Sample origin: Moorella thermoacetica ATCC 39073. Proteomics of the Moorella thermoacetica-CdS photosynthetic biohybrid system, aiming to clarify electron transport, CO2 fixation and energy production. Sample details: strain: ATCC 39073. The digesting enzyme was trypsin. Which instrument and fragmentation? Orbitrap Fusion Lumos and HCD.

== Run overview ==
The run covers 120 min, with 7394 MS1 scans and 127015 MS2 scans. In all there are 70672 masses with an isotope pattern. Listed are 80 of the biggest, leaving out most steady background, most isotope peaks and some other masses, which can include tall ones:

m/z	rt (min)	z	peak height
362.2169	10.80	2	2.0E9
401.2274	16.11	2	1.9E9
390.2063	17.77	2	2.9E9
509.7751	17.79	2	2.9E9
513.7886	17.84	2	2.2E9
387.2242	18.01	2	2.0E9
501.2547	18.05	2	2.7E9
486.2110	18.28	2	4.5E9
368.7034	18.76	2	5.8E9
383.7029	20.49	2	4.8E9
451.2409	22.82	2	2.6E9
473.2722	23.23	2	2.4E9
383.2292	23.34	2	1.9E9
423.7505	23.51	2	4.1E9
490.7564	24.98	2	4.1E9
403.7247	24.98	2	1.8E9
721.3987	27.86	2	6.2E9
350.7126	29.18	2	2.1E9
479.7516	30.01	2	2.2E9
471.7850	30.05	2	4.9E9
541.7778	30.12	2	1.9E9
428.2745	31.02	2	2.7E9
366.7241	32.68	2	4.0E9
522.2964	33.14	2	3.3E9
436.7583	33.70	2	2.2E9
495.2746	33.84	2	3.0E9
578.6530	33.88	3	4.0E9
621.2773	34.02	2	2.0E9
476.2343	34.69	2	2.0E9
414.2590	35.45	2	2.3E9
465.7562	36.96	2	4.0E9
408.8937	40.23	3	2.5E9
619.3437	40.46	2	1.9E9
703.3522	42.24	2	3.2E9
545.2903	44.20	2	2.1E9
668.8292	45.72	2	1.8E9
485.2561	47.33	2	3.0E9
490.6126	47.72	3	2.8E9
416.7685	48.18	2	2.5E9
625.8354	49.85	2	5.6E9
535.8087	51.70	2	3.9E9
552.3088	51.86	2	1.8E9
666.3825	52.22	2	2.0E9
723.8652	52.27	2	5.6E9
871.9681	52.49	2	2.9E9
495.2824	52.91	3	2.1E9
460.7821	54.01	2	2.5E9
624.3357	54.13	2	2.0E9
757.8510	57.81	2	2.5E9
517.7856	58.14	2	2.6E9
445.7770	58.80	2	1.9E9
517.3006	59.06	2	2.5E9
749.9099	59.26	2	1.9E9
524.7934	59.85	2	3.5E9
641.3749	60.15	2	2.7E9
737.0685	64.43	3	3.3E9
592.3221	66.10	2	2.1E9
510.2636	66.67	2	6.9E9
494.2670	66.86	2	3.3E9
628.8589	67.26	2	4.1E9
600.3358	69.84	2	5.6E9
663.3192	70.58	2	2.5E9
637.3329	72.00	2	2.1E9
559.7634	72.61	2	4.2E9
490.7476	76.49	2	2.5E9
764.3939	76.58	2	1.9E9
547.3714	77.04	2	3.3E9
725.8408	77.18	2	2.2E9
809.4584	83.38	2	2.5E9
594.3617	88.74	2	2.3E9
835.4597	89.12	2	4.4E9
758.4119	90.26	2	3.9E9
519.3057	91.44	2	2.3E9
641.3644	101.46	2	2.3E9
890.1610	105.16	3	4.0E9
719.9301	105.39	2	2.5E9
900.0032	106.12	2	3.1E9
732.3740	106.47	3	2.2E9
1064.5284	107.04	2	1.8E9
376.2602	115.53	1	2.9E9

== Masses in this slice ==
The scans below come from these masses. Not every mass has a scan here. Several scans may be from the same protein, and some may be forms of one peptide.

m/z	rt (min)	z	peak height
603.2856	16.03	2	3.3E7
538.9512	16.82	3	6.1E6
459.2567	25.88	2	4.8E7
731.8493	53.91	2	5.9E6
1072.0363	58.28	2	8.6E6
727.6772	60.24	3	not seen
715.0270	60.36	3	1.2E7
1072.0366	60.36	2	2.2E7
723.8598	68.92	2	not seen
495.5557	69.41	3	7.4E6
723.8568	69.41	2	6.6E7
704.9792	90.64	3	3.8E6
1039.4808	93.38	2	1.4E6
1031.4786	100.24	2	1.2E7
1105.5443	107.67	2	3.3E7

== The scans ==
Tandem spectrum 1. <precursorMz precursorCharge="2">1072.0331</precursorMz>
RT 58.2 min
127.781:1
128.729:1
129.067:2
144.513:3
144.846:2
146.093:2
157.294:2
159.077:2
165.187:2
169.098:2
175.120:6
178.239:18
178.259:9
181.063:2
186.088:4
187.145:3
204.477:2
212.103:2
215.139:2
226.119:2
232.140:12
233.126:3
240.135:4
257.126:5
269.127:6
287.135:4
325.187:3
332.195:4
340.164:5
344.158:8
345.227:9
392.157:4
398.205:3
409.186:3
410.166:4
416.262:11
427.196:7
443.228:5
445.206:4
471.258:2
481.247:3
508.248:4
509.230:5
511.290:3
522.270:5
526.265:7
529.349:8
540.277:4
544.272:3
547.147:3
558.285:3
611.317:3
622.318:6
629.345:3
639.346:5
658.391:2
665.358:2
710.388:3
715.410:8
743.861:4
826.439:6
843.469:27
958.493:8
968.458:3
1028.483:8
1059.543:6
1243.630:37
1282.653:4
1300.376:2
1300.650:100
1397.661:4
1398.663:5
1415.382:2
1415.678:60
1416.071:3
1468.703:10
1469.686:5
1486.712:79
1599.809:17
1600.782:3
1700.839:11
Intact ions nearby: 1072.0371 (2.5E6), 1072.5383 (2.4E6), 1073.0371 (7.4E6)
Ions assigned:
- y_1 +R, 175.12
- y_2 +G, 232.14
- y_3 +L, 345.23
- y_4 +A, 416.26
- y_5 +L, 529.35
- y_6 +E, 658.39
- y_7 +G, 715.41
- y_8 +Q, 843.47
- y_9 +D, 958.49
- y_10 +T, 1059.54
- y_12 +PS, 1243.63
- y_12++, 622.32
- y_13 +G, 1300.65
- y_14 +D, 1415.68
- y_15 +A, 1486.71
- y_15++, 743.86
- y_16 +I, 1599.81
- y_17 +T, 1700.84
- b_5, 443.23
- b_6 +T, 544.27
- y_8-NH3, 826.44
- y_13-H2O, 1282.65
- y_14-H2O, 1397.66
- y_14-NH3, 1398.66
- y_15-H2O, 1468.70
- y_15-NH3, 1469.69
- b_2-H2O, 169.10
- b_3-H2O, 240.14
- b_6-H2O, 526.27
- b_7-H2O, 639.35
- b_8-H2O, 710.39
- int. AG, 129.07
- int. SA, 159.08
- int. GQ, 186.09
- int. TI-CO, 187.15
- int. TI, 215.14
- int. AGQ, 257.13
- int. GQT-H2O, 269.13
- int. GQT, 287.14
- int. SAGQ, 344.16
Candidates:
1) VSAGQTIADGPSTDQGELALGR | 0.99
Source protein: DNA-directed RNA polymerase subunit beta (rpoB, Q2RFN9)

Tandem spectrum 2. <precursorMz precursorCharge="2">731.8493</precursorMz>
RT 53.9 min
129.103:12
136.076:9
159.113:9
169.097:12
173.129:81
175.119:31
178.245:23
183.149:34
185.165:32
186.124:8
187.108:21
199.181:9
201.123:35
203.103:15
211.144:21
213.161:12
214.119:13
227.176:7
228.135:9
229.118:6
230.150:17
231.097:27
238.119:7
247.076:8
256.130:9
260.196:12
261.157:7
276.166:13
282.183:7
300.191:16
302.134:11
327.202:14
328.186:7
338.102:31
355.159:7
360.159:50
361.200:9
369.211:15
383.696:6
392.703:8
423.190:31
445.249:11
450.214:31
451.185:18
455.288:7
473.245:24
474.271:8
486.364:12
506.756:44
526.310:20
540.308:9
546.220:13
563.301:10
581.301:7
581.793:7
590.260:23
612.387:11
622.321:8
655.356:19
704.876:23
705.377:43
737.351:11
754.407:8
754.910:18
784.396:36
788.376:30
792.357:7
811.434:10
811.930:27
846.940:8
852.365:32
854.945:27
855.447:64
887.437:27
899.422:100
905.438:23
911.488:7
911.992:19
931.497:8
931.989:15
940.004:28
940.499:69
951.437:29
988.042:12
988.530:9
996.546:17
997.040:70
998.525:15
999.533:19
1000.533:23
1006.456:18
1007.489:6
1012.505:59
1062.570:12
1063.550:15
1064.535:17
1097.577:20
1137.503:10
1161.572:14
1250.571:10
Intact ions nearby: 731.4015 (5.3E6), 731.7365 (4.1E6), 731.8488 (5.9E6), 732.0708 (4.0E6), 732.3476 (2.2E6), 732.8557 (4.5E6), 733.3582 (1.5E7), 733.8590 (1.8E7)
Ions assigned:
- y_1 +R, 175.12
- y_2 +W, 361.20
- y_7, 852.37
- y_8 +V, 951.44
- y_9 +I, 1064.54
- y_10 +P, 1161.57
- y_10++, 581.30
- b_2 +TE, 231.10
- b_3 +A, 302.13
- y_8-CH4SO, 887.44
- y_10-CH4SO, 1097.58
- a_2, 203.10
Candidates:
1) TEAPIVGTGM[Oxidation]EWR | 0.90
Source protein: DNA-directed RNA polymerase subunit beta (rpoB, Q2RFN9)

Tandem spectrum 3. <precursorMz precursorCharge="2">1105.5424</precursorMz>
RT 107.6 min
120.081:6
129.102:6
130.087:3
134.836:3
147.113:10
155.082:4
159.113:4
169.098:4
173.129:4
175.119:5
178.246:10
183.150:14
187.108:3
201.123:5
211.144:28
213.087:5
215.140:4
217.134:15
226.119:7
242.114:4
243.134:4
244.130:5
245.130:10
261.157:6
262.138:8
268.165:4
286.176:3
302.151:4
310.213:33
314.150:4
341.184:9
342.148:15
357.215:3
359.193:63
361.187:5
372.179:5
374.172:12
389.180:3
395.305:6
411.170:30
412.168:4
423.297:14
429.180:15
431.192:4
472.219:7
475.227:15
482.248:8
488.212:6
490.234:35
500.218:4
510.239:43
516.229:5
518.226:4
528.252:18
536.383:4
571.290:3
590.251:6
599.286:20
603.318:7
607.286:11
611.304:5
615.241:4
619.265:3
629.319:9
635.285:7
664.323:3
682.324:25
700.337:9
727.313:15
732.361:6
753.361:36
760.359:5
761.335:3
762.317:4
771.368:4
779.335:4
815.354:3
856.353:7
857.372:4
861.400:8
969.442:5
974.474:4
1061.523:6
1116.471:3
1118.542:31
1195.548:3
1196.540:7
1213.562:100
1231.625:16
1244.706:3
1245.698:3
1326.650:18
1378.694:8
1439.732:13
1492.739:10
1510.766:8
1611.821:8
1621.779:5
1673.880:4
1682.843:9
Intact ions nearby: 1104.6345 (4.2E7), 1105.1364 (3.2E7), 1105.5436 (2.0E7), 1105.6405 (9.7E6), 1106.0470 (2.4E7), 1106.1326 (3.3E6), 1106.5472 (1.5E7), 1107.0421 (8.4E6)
Ions assigned:
- y_1 +R, 175.12
- y_4 +DAN, 475.23
- y_5 +D, 590.25
- y_6 +H, 727.31
- y_7 +E, 856.35
- y_8 +L, 969.44
- y_10 +PF, 1213.56
- y_10++, 607.29
- y_11 +I, 1326.65
- y_12 +L, 1439.73
- y_13 +A, 1510.77
- y_14 +T, 1611.82
- y_15 +A, 1682.84
- b_3 +[Gln->pyro-Glu]-QMV, 342.15
- b_4 +S, 429.18
- b_5 +V, 528.25
- b_6 +A, 599.29
- b_7 +T, 700.34
- b_8 +A, 771.37
- y_10-H2O, 1195.55
- y_10-NH3, 1196.54
- y_13-H2O, 1492.74
- b_4-H2O, 411.17
- b_5-H2O, 510.24
- b_7-H2O, 682.32
- b_8-H2O, 753.36
- a_3, 314.15
- a_6, 571.29
- int. VS-CO, 159.11
- int. VS-H2O, 169.10
- int. IP-CO, 183.15
- int. VS, 187.11
- int. IP, 211.14
- int. LE-CO, 215.14
- int. PF-CO, 217.13
- int. ATA-H2O, 226.12
- int. LE, 243.13
- int. ATA, 244.13
- int. PF, 245.13
- int. VSV-H2O, 268.17
- int. VSV, 286.18
- int. VSVA, 357.22
- int. SVAT, 359.19
- Imm-F, 120.08
Candidates:
1) [Gln->pyro-Glu]-QMVSVATALIPFLEHDDANR | 0.90
Source protein: DNA-directed RNA polymerase subunit beta (rpoB, Q2RFN9)

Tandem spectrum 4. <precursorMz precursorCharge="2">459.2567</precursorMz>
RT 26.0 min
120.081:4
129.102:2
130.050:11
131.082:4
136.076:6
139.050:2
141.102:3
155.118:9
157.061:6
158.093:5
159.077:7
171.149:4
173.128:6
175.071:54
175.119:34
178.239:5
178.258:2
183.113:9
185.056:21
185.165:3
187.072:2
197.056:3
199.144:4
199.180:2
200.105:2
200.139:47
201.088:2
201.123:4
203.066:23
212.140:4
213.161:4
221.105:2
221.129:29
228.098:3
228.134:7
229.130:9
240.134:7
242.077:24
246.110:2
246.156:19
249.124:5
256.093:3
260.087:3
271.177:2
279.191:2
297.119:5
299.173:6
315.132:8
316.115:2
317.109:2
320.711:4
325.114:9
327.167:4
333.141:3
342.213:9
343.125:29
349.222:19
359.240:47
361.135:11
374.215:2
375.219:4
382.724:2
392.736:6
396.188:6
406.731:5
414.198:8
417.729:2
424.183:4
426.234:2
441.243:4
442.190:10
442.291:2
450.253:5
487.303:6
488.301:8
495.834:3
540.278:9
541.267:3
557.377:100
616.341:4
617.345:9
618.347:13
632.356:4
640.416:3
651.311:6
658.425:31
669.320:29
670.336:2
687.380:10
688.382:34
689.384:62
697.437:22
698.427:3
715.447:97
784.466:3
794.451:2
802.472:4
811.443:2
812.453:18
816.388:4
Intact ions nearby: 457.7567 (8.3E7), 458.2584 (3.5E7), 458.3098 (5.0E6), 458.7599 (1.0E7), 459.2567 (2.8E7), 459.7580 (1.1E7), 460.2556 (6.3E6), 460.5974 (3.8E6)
Ions assigned:
- y_1 +R, 175.12
- y_2 +A, 246.16
- y_3 +L, 359.24
- y_5 +VV, 557.38
- y_5++, 279.19
- y_6 +T, 658.43
- y_7 +G, 715.45
- y_8 +S, 802.47
- b_2 +DS, 203.07
- b_3 +G, 260.09
- b_4 +T, 361.14
- y_1-NH3, 158.09
- y_2-NH3, 229.13
- y_3-NH3, 342.21
- y_6-H2O, 640.42
- y_6-H2O++, 320.71
- y_7-H2O, 697.44
- y_7-H2O++, 349.22
- y_8-H2O, 784.47
- y_8-H2O++, 392.74
- b_2-H2O, 185.06
- b_3-H2O, 242.08
- b_4-H2O, 343.13
- b_5-H2O, 442.19
- b_6-H2O, 541.27
- a_2, 175.07
- a_4, 333.14
- prec-H2O++, 450.25
- int. GT-CO, 131.08
- int. GT, 159.08
- int. VV-CO, 171.15
- int. TV-CO, 173.13
- int. TV-H2O, 183.11
- int. VL-CO, 185.17
- int. VV, 199.14
- int. TV, 201.12
- int. VL, 213.16
- int. SGT-H2O, 228.10
- int. SGT, 246.11
Candidates:
1) DSGTVVLAR | 0.50
2) DSGTVVIAR | 0.50
The I/L forms fit the peaks equally well.
Source protein: DNA-directed RNA polymerase subunit beta (rpoB, Q2RFN9)
Probably co-isolated: NIAELQAR [z=2] - b_2 228.13, b_3 299.17, y_3 374.22, y_4 487.30, y_5 616.34, y_6 687.38

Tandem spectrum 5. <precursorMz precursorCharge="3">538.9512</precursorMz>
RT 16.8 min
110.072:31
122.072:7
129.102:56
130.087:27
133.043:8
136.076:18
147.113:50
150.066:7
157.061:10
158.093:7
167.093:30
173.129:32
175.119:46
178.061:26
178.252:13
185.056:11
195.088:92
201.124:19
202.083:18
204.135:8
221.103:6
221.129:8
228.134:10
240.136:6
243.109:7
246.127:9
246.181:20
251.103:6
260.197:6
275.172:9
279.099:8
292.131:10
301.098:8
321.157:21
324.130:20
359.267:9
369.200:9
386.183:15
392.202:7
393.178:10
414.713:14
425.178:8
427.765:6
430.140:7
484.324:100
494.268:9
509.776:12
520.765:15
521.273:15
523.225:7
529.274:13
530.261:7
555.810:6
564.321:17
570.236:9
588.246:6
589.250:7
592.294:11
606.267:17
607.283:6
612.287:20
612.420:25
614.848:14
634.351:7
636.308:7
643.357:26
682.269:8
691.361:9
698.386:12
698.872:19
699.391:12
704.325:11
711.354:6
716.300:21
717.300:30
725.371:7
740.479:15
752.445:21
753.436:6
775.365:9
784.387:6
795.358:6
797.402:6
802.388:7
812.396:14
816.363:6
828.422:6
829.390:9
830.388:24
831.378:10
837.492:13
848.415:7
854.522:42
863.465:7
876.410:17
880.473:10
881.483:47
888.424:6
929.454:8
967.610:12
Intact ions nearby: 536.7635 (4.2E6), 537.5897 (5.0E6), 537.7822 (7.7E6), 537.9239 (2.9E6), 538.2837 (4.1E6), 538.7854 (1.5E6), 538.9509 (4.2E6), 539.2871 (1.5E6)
Ions assigned:
- y_1 +R, 175.12
- y_4 +PIV, 484.32
- y_5 +K, 612.42
- y_6 +Q, 740.48
- y_7 +N, 854.52
- y_7++, 427.77
- y_8 +I, 967.61
- y_9++ +C[Carbamidomethyl], 564.32
- y_10++ +T, 614.85
- y_11++ +G, 643.36
- b_2 +SN, 202.08
- y_1-NH3, 158.09
- y_7-NH3, 837.49
- y_9-NH3++, 555.81
- y_11-H2O++, 634.35
- y_12-H2O++, 698.39
- y_12-NH3++, 698.87
- b_2-NH3, 185.06
- Imm-C(cam), 133.04
Candidates:
1) SNQGTC[Carbamidomethyl]INQKPIVR | 0.99
Source protein: DNA-directed RNA polymerase subunit beta (rpoB, Q2RFN9)
Probably co-isolated: GHETYQIVK [z=2] - y_1 147.11, b_2 195.09, y_2 246.18, b_3 324.13, y_3 359.27, b_4 425.18, b_5 588.25, b_6 716.30, b_7 829.39, y_7 880.47

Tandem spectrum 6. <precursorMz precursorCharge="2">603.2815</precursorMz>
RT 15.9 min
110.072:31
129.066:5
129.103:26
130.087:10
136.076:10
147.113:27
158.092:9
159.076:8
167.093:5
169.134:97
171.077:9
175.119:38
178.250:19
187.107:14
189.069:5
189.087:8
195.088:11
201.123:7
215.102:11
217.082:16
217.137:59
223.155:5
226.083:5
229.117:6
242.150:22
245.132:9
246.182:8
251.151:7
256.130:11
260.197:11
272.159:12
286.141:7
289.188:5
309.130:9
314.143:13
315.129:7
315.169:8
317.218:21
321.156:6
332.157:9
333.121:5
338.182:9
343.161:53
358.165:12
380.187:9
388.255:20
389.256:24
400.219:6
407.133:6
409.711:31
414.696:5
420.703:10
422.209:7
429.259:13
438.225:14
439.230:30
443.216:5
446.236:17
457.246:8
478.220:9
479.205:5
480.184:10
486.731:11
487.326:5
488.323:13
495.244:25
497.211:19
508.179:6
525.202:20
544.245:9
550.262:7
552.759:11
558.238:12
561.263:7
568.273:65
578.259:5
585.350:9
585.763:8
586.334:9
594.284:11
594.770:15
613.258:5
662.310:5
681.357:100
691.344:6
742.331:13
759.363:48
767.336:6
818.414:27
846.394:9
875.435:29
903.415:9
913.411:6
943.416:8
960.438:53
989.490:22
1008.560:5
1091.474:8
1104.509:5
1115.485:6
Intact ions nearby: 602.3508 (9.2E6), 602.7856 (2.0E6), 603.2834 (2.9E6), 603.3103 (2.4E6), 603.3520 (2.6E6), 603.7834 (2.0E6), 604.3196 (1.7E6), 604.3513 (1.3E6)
Ions assigned:
- y_1 +R, 175.12
- y_2 +Y, 338.18
- y_3 +T, 439.23
- y_4 +E, 568.27
- y_5 +L, 681.36
- y_6 +H, 818.41
- y_6++, 409.71
- y_7 +G, 875.44
- y_7++, 438.23
- y_8 +N, 989.49
- y_8++, 495.24
- y_9 +D, 1104.51
- y_9++, 552.76
- b_2 +TD, 217.08
- b_5 +NGH, 525.20
- b_7 +LE, 767.34
- y_1-NH3, 158.09
- y_2-NH3, 321.16
- y_3-NH3, 422.21
- y_4-H2O, 550.26
- y_8-NH3++, 486.73
- y_9-NH3++, 544.25
- b_5-NH3, 508.18
- a_2, 189.09
- a_5, 497.21
- prec-H2O++, 594.28
- prec-NH3++, 594.77
- int. NGH, 309.13
- Imm-H, 110.07
- Imm-Y, 136.08
Candidates:
1) TDNGHLETYR | 0.99
Source protein: DNA-directed RNA polymerase subunit beta (rpoB, Q2RFN9)

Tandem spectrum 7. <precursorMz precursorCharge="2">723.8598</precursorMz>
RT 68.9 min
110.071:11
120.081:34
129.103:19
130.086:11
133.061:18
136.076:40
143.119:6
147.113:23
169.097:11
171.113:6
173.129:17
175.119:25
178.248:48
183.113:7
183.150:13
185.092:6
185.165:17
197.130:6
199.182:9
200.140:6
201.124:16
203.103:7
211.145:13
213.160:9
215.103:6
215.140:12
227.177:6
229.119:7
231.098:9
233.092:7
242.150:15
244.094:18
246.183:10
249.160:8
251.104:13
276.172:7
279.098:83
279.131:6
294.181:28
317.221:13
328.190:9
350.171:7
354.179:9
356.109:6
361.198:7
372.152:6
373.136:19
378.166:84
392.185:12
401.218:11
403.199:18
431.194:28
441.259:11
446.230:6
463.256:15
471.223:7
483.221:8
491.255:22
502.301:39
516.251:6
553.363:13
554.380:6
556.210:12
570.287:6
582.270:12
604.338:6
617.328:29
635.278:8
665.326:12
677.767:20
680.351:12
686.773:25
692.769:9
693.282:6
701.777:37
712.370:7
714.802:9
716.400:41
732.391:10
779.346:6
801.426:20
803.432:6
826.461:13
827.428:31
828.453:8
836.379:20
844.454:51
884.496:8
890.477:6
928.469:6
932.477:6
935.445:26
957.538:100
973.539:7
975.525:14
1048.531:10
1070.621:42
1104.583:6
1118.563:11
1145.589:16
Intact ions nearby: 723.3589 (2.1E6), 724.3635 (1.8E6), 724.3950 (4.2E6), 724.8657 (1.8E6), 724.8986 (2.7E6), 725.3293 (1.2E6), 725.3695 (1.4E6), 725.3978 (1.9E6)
Compared with scan 2, the neutral mass is about 15.98 Da lighter. The peaks in common include scan 2's b_2, y_1 and y_2. Moved by the same mass: that scan's y_7 to 836.38, y_8 to 935.45, y_10 to 1145.59.
Ions assigned:
- y_1 +R, 175.12
- y_2 +W, 361.20
- y_6, 779.35
- y_7 +G, 836.38
- y_8 +V, 935.45
- y_9 +I, 1048.53
- y_10 +P, 1145.59
- b_2 +TE, 231.10
- y_9-NH3++, 516.25
- a_2, 203.10
Candidates:
1) TEAPIVGTGMEWR | 0.90
Source protein: DNA-directed RNA polymerase subunit beta (rpoB, Q2RFN9)
Probably co-isolated: YDVILQVDGQAVK [z=2] - y_1 147.11, y_2 246.18, b_2 279.10, y_3 317.22, b_3 378.17, b_4 491.26, y_5 502.30, b_5 604.34, y_6 617.33, y_7 716.40, b_6 732.39, y_8 844.45, y_9 957.54, y_10 1070.62

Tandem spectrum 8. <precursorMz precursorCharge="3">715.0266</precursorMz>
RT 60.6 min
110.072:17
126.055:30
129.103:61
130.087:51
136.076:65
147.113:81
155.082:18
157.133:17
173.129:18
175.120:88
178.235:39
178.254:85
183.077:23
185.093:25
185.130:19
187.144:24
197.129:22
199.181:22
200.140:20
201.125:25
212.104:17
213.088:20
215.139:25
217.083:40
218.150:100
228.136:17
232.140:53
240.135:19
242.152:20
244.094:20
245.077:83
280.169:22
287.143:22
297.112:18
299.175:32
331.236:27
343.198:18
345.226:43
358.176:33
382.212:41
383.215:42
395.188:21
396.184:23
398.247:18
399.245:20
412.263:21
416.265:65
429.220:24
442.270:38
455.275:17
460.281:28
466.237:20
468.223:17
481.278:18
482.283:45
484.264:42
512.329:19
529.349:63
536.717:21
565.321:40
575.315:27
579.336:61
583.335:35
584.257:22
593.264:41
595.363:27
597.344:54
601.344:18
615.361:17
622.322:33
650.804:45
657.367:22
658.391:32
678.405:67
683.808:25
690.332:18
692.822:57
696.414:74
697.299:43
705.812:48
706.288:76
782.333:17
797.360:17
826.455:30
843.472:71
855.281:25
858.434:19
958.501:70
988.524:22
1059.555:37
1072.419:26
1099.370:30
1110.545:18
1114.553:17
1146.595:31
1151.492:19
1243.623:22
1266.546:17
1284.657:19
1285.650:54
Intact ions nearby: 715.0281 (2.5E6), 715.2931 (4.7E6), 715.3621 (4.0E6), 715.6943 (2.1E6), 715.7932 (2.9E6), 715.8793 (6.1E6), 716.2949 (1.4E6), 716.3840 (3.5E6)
Same neutral mass as scan 1, in a different charge state, but 2 min later. Shared peaks include scan 1's y_4, y_5, y_6, y_8, y_9, y_10, y_12 and y_12++.
Ions assigned:
- y_1 +R, 175.12
- y_2 +G, 232.14
- y_3 +L, 345.23
- y_4 +A, 416.27
- y_5 +L, 529.35
- y_6 +E, 658.39
- y_8 +QG, 843.47
- y_9 +D, 958.50
- y_10 +T, 1059.56
- y_11 +S, 1146.60
- y_12 +P, 1243.62
- y_12++, 622.32
- b_7, 657.37
- y_8-NH3, 826.46
- b_3-H2O, 240.14
Candidates:
1) VSAGQTIADGPSTDQGELALGR | 0.99
Source protein: DNA-directed RNA polymerase subunit beta (rpoB, Q2RFN9)

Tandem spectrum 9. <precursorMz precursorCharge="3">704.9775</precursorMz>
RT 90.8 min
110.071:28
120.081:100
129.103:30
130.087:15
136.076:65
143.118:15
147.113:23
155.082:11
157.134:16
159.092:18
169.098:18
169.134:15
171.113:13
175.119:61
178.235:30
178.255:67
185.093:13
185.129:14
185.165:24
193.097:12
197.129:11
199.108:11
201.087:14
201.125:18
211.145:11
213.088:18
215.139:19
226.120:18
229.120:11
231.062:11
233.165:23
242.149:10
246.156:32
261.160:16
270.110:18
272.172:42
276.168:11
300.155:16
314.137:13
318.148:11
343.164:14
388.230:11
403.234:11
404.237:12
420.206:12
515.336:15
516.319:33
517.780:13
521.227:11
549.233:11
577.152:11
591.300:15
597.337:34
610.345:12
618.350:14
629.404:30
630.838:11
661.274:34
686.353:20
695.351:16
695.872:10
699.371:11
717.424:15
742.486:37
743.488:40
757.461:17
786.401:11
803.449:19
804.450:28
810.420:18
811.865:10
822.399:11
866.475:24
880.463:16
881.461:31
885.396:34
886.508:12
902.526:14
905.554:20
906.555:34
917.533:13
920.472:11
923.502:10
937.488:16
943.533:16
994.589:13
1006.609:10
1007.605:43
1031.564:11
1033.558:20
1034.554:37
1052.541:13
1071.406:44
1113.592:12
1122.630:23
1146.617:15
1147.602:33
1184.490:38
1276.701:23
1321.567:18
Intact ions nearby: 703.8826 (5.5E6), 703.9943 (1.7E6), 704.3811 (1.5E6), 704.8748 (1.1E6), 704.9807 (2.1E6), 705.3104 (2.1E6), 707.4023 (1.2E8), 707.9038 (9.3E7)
Ions assigned:
- y_1 +R, 175.12
- y_2 +A, 246.16
- y_8, 1071.41
- y_9 +I, 1184.49
- y_10++ +H, 661.27
- y_13++ +TSI, 811.87
- y_14++ +F, 885.40
- b_2 +DD, 231.06
- Imm-H, 110.07
- Imm-F, 120.08
- Imm-Y, 136.08
Candidates:
1) DDIFTSIHIEEYEC[Carbamidomethyl]DAR | 0.90
Source protein: DNA-directed RNA polymerase subunit beta (rpoB, Q2RFN9)

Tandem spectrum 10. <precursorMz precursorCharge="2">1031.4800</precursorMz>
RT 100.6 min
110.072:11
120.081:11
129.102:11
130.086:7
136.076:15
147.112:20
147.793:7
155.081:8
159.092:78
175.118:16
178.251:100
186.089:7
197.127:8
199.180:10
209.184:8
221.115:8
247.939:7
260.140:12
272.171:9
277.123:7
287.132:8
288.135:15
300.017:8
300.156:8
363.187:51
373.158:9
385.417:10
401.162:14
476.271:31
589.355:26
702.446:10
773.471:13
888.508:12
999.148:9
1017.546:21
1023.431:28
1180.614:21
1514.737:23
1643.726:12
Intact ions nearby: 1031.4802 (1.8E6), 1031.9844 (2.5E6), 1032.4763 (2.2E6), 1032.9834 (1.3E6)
Ions assigned:
- y_1 +K, 147.11
- y_3 +SE, 363.19
- y_4 +I, 476.27
- y_5 +L, 589.36
- y_6 +I, 702.45
- y_7 +A, 773.47
- y_8 +D, 888.51
- y_9 +E, 1017.55
- y_10 +Y, 1180.61
- y_13 +GYN, 1514.74
- y_1-H2O, 129.10
- y_1-NH3, 130.09
- b_3-H2O, 401.16
- int. TW-CO, 260.14
- int. TW, 288.14
- int. DAI, 300.16
- Imm-Y, 136.08
- Imm-W, 159.09
Candidates:
1) MTWEGYNYEDAILISEK | 0.99
Source protein: DNA-directed RNA polymerase subunit beta (rpoB, Q2RFN9)

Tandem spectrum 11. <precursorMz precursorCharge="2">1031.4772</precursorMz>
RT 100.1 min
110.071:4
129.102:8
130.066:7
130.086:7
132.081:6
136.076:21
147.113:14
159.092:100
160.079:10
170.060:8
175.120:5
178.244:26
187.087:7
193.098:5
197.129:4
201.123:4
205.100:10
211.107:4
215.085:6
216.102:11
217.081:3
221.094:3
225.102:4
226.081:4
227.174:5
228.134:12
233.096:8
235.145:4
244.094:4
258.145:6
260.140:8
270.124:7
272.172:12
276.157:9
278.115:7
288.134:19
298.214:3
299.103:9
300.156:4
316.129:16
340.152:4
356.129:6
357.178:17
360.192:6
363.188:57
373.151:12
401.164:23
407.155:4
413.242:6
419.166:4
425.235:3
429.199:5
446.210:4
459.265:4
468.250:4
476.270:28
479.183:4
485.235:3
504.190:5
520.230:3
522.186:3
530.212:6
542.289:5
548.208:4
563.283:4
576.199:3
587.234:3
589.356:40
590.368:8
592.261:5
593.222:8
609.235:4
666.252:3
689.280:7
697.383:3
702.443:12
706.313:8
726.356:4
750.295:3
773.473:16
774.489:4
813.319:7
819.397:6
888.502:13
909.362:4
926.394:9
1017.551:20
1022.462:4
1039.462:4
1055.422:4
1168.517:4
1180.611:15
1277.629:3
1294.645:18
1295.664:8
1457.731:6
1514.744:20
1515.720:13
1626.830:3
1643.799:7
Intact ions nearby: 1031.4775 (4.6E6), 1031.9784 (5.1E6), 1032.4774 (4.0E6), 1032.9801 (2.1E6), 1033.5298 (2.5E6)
The same precursor as scan 10. Recurring here: that scan's y_4, y_5, y_6, y_7, y_8, y_9, y_10 and y_13.
Ions assigned:
- y_1 +K, 147.11
- y_2 +E, 276.16
- y_3 +S, 363.19
- y_4 +I, 476.27
- y_5 +L, 589.36
- y_6 +I, 702.44
- y_7 +A, 773.47
- y_8 +D, 888.50
- y_9 +E, 1017.55
- y_10 +Y, 1180.61
- y_11 +N, 1294.65
- y_12 +Y, 1457.73
- y_13 +G, 1514.74
- y_14 +E, 1643.80
- b_2 +MT, 233.10
- b_4 +WE, 548.21
- y_1-H2O, 129.10
- y_1-NH3, 130.09
- y_2-H2O, 258.15
- y_11-NH3, 1277.63
- b_2-H2O, 215.09
- b_3-H2O, 401.16
- b_4-H2O, 530.21
- b_5-H2O, 587.23
- b_6-H2O, 750.30
- a_2, 205.10
- prec-H2O++, 1022.46
- int. GY-CO, 193.10
- int. IS, 201.12
- int. SE, 217.08
- int. GY, 221.09
- int. IL, 227.17
- int. TW-CO, 260.14
- int. TW-H2O, 270.12
- int. YN, 278.12
- int. TW, 288.13
- int. AIL, 298.21
- int. DAI, 300.16
- int. WE, 316.13
- int. WEG, 373.15
- int. NYE, 407.16
- int. DAIL, 413.24
- int. EDAI, 429.20
- int. NYED, 522.19
- Imm-Y, 136.08
- Imm-W, 159.09
Candidates:
1) MTWEGYNYEDAILISEK | 0.99
Source protein: DNA-directed RNA polymerase subunit beta (rpoB, Q2RFN9)

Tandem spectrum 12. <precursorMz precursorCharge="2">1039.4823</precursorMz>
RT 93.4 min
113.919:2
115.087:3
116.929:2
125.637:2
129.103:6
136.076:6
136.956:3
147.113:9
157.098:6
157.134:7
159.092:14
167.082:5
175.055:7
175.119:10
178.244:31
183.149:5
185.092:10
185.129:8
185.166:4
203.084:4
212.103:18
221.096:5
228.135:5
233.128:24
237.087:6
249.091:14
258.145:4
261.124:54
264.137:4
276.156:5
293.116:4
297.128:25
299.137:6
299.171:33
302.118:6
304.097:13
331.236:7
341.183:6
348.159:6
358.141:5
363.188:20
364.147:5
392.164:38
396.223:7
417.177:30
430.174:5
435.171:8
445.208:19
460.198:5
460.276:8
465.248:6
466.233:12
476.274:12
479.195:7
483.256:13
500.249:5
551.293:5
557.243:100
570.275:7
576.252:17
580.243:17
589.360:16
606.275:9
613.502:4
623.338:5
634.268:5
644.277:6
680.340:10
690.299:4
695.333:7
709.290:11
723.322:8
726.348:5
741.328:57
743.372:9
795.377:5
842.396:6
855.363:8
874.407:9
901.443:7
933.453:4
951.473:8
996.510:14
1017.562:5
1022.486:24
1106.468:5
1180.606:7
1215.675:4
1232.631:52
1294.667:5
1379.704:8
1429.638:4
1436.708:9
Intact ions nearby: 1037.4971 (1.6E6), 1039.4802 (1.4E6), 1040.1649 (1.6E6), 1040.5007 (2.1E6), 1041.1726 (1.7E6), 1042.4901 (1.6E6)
Against scan 10, the neutral mass is about 16.00 Da heavier. The peaks in common include scan 10's y_1, y_3, y_4, y_5, y_9 and y_10.
Ions assigned:
- y_1 +K, 147.11
- y_2 +E, 276.16
- y_3 +S, 363.19
- y_4 +I, 476.27
- y_5 +L, 589.36
- y_9, 1017.56
- y_10 +Y, 1180.61
- y_11 +N, 1294.67
- b_2 +M[Oxidation]T, 249.09
- b_3 +W, 435.17
- y_1-H2O, 129.10
- y_2-H2O, 258.15
- b_2-CH4SO, 185.09
- a_2, 221.10
- Imm-Y, 136.08
- Imm-W, 159.09
Candidates:
1) M[Oxidation]TWEGYNYEDAILISEK | 0.90
Source protein: DNA-directed RNA polymerase subunit beta (rpoB, Q2RFN9)

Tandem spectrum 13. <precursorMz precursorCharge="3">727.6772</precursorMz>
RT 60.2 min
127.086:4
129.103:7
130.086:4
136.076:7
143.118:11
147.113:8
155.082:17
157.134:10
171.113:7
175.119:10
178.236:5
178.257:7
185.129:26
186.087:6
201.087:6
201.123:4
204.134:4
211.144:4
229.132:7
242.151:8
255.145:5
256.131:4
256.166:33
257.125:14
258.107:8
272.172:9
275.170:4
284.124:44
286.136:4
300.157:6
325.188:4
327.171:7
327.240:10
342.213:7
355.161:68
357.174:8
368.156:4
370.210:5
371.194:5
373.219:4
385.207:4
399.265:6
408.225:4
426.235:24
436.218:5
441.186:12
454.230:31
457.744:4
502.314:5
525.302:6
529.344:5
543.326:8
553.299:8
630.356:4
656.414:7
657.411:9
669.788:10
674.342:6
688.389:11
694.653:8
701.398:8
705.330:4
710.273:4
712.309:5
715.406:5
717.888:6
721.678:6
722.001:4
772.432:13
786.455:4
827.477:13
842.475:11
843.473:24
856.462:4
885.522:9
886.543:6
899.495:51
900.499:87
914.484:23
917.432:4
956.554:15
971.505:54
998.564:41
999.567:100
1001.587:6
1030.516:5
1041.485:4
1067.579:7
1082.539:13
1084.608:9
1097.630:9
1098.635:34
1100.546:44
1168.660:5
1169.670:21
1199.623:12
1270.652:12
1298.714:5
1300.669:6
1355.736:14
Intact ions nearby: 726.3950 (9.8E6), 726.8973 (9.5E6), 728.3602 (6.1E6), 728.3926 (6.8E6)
Ions assigned:
- y_1 +R, 175.12
- y_5, 529.34
- y_7 +GE, 715.41
- y_8 +Q, 843.47
- y_13, 1300.67
- y_21++, 1041.49
- y_21+++, 694.65
- prec-H2O+++, 721.68
- prec-NH3+++, 722.00
Candidates:
1) VSAGQTIADGPSTDQGELALGR with a potassium ion in place of a proton (+37.956 Da) (unlocalised) | 0.30
2) none of these | 0.70
Source protein: DNA-directed RNA polymerase subunit beta (rpoB, Q2RFN9), if the peptide is right

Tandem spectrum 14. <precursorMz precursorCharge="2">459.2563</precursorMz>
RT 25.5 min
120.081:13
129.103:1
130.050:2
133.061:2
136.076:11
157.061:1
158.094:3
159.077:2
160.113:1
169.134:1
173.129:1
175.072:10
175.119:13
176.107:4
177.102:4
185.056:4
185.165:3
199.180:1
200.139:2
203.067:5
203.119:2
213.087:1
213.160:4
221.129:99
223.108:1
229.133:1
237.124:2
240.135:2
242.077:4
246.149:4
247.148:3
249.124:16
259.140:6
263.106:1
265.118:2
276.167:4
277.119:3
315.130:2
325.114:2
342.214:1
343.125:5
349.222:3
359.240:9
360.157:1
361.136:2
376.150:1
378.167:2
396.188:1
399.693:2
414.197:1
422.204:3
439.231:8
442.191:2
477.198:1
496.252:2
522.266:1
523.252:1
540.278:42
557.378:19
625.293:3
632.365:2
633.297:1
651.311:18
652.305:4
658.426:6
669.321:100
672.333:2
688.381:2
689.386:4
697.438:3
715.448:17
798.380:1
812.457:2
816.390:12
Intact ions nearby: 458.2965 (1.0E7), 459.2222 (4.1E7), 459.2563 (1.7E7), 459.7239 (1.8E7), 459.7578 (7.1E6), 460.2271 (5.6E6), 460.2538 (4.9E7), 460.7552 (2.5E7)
Ions assigned:
- y_1 +R, 175.12
- y_3 +LA, 359.24
- y_5 +VV, 557.38
- y_6 +T, 658.43
- y_7 +G, 715.45
- b_2 +DS, 203.07
- b_4 +GT, 361.14
- y_1-NH3, 158.09
- y_2-NH3, 229.13
- y_3-NH3, 342.21
- y_7-H2O, 697.44
- y_7-H2O++, 349.22
- b_2-H2O, 185.06
- b_3-H2O, 242.08
- b_4-H2O, 343.13
- b_5-H2O, 442.19
- a_2, 175.07
Candidates:
1) DSGTVVLAR | 0.50
2) DSGTVVIAR | 0.50
The I/L forms fit the peaks equally well.
Source protein: DNA-directed RNA polymerase subunit beta (rpoB, Q2RFN9)
Probably co-isolated: TFETYTR [z=2] - b_2 249.12, y_2 276.17, b_3 378.17, y_3 439.23, y_4 540.28, y_5 669.32, y_6 816.39

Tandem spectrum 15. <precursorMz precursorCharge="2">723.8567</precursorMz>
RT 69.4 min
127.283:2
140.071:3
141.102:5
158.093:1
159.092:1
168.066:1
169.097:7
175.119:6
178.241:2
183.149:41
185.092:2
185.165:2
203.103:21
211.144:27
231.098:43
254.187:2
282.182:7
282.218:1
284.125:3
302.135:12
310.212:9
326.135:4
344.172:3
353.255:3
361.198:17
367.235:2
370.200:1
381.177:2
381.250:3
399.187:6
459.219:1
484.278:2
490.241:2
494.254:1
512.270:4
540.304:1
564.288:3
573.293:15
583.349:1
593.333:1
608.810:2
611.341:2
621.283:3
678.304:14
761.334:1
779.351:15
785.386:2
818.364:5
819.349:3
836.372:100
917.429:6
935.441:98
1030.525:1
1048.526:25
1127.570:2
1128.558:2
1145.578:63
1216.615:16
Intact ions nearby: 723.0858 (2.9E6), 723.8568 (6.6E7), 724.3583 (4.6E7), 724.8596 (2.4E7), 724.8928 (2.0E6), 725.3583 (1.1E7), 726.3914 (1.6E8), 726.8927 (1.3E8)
The same precursor as scan 7 and at about the same time. Shared peaks include that scan's b_2, y_1, y_2, y_6, y_7, y_8, y_9 and y_10.
Ions assigned:
- y_1 +R, 175.12
- y_2 +W, 361.20
- y_3 +E, 490.24
- y_4 +M, 621.28
- y_5 +G, 678.30
- y_6 +T, 779.35
- y_7 +G, 836.37
- y_8 +V, 935.44
- y_9 +I, 1048.53
- y_10 +P, 1145.58
- y_10++, 573.29
- y_11 +A, 1216.62
- y_11++, 608.81
- b_2 +TE, 231.10
- b_3 +A, 302.14
- b_4 +P, 399.19
- b_5 +I, 512.27
- b_6 +V, 611.34
- y_1-NH3, 158.09
- y_2-NH3, 344.17
- y_6-H2O, 761.33
- y_7-H2O, 818.36
- y_7-NH3, 819.35
- y_8-H2O, 917.43
- y_8-H2O++, 459.22
- y_10-H2O, 1127.57
- y_10-NH3, 1128.56
- y_10-H2O++, 564.29
- b_3-H2O, 284.13
- b_4-H2O, 381.18
- b_6-H2O, 593.33
- a_2, 203.10
- a_5, 484.28
- a_6, 583.35
- int. AP-CO, 141.10
- int. AP, 169.10
- int. PI-CO, 183.15
- int. PI, 211.14
- int. API, 282.18
- int. PIV, 310.21
- int. PIVG, 367.24
- int. APIV, 381.25
- Imm-W, 159.09
Candidates:
1) TEAPIVGTGMEWR | 0.99
Source protein: DNA-directed RNA polymerase subunit beta (rpoB, Q2RFN9)

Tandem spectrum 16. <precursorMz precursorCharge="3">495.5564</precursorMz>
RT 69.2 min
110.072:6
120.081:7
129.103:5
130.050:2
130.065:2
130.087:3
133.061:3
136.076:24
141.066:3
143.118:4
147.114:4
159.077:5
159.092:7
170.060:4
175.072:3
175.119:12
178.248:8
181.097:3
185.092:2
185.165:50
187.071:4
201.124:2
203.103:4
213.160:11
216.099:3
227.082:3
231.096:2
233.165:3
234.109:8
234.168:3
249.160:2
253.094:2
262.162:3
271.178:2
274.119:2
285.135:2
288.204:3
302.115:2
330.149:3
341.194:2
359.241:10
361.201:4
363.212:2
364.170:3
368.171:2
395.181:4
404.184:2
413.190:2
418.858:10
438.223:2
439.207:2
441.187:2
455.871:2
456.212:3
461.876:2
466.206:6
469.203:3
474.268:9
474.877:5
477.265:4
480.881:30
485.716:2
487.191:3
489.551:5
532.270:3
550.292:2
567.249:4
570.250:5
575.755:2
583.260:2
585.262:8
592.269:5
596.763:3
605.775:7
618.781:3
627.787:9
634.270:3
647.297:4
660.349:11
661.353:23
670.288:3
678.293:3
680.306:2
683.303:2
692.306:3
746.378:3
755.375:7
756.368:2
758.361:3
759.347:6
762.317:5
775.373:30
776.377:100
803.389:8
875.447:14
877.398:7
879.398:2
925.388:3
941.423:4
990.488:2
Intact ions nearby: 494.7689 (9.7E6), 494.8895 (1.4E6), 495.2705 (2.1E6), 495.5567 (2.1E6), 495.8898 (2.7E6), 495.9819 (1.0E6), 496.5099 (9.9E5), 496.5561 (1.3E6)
Ions assigned: no ion series assigned
Candidates: not identified

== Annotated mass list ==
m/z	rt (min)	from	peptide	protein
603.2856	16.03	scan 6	TDNGHLETYR	rpoB
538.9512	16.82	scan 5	SNQGTC[Carbamidomethyl]INQKPIVR	rpoB
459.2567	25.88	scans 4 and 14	DSGTVVLAR (I or L uncertain)	rpoB
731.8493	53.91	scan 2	TEAPIVGTGM[Oxidation]EWR	rpoB
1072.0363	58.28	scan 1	VSAGQTIADGPSTDQGELALGR	rpoB
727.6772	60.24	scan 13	VSAGQTIADGPSTDQGELALGR, carrying a potassium ion in place of a proton (+37.956 Da) at an undetermined site (only a guess)	rpoB, if the peptide is right
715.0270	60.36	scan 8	VSAGQTIADGPSTDQGELALGR	rpoB
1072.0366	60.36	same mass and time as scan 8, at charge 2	VSAGQTIADGPSTDQGELALGR	rpoB
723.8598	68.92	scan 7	TEAPIVGTGMEWR	rpoB
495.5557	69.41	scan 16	unknown	-
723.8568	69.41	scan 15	TEAPIVGTGMEWR	rpoB
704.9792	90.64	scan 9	DDIFTSIHIEEYEC[Carbamidomethyl]DAR	rpoB
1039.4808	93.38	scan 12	M[Oxidation]TWEGYNYEDAILISEK	rpoB
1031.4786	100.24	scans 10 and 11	MTWEGYNYEDAILISEK	rpoB
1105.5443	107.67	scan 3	[Gln->pyro-Glu]-QMVSVATALIPFLEHDDANR	rpoB

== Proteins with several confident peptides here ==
- Scans 1, 2, 3, 4, 5, 6, 7, 8, 9, 10, 11, 12, 14 and 15: 8 peptides of DNA-directed RNA polymerase subunit beta (rpoB, Q2RFN9). These scans cover residues 537-556, 573-585, 589-597, 614-623, 630-643, 648-669, 676-692 and 696-712 of its 1141 residues. Scan 13 may belong here too.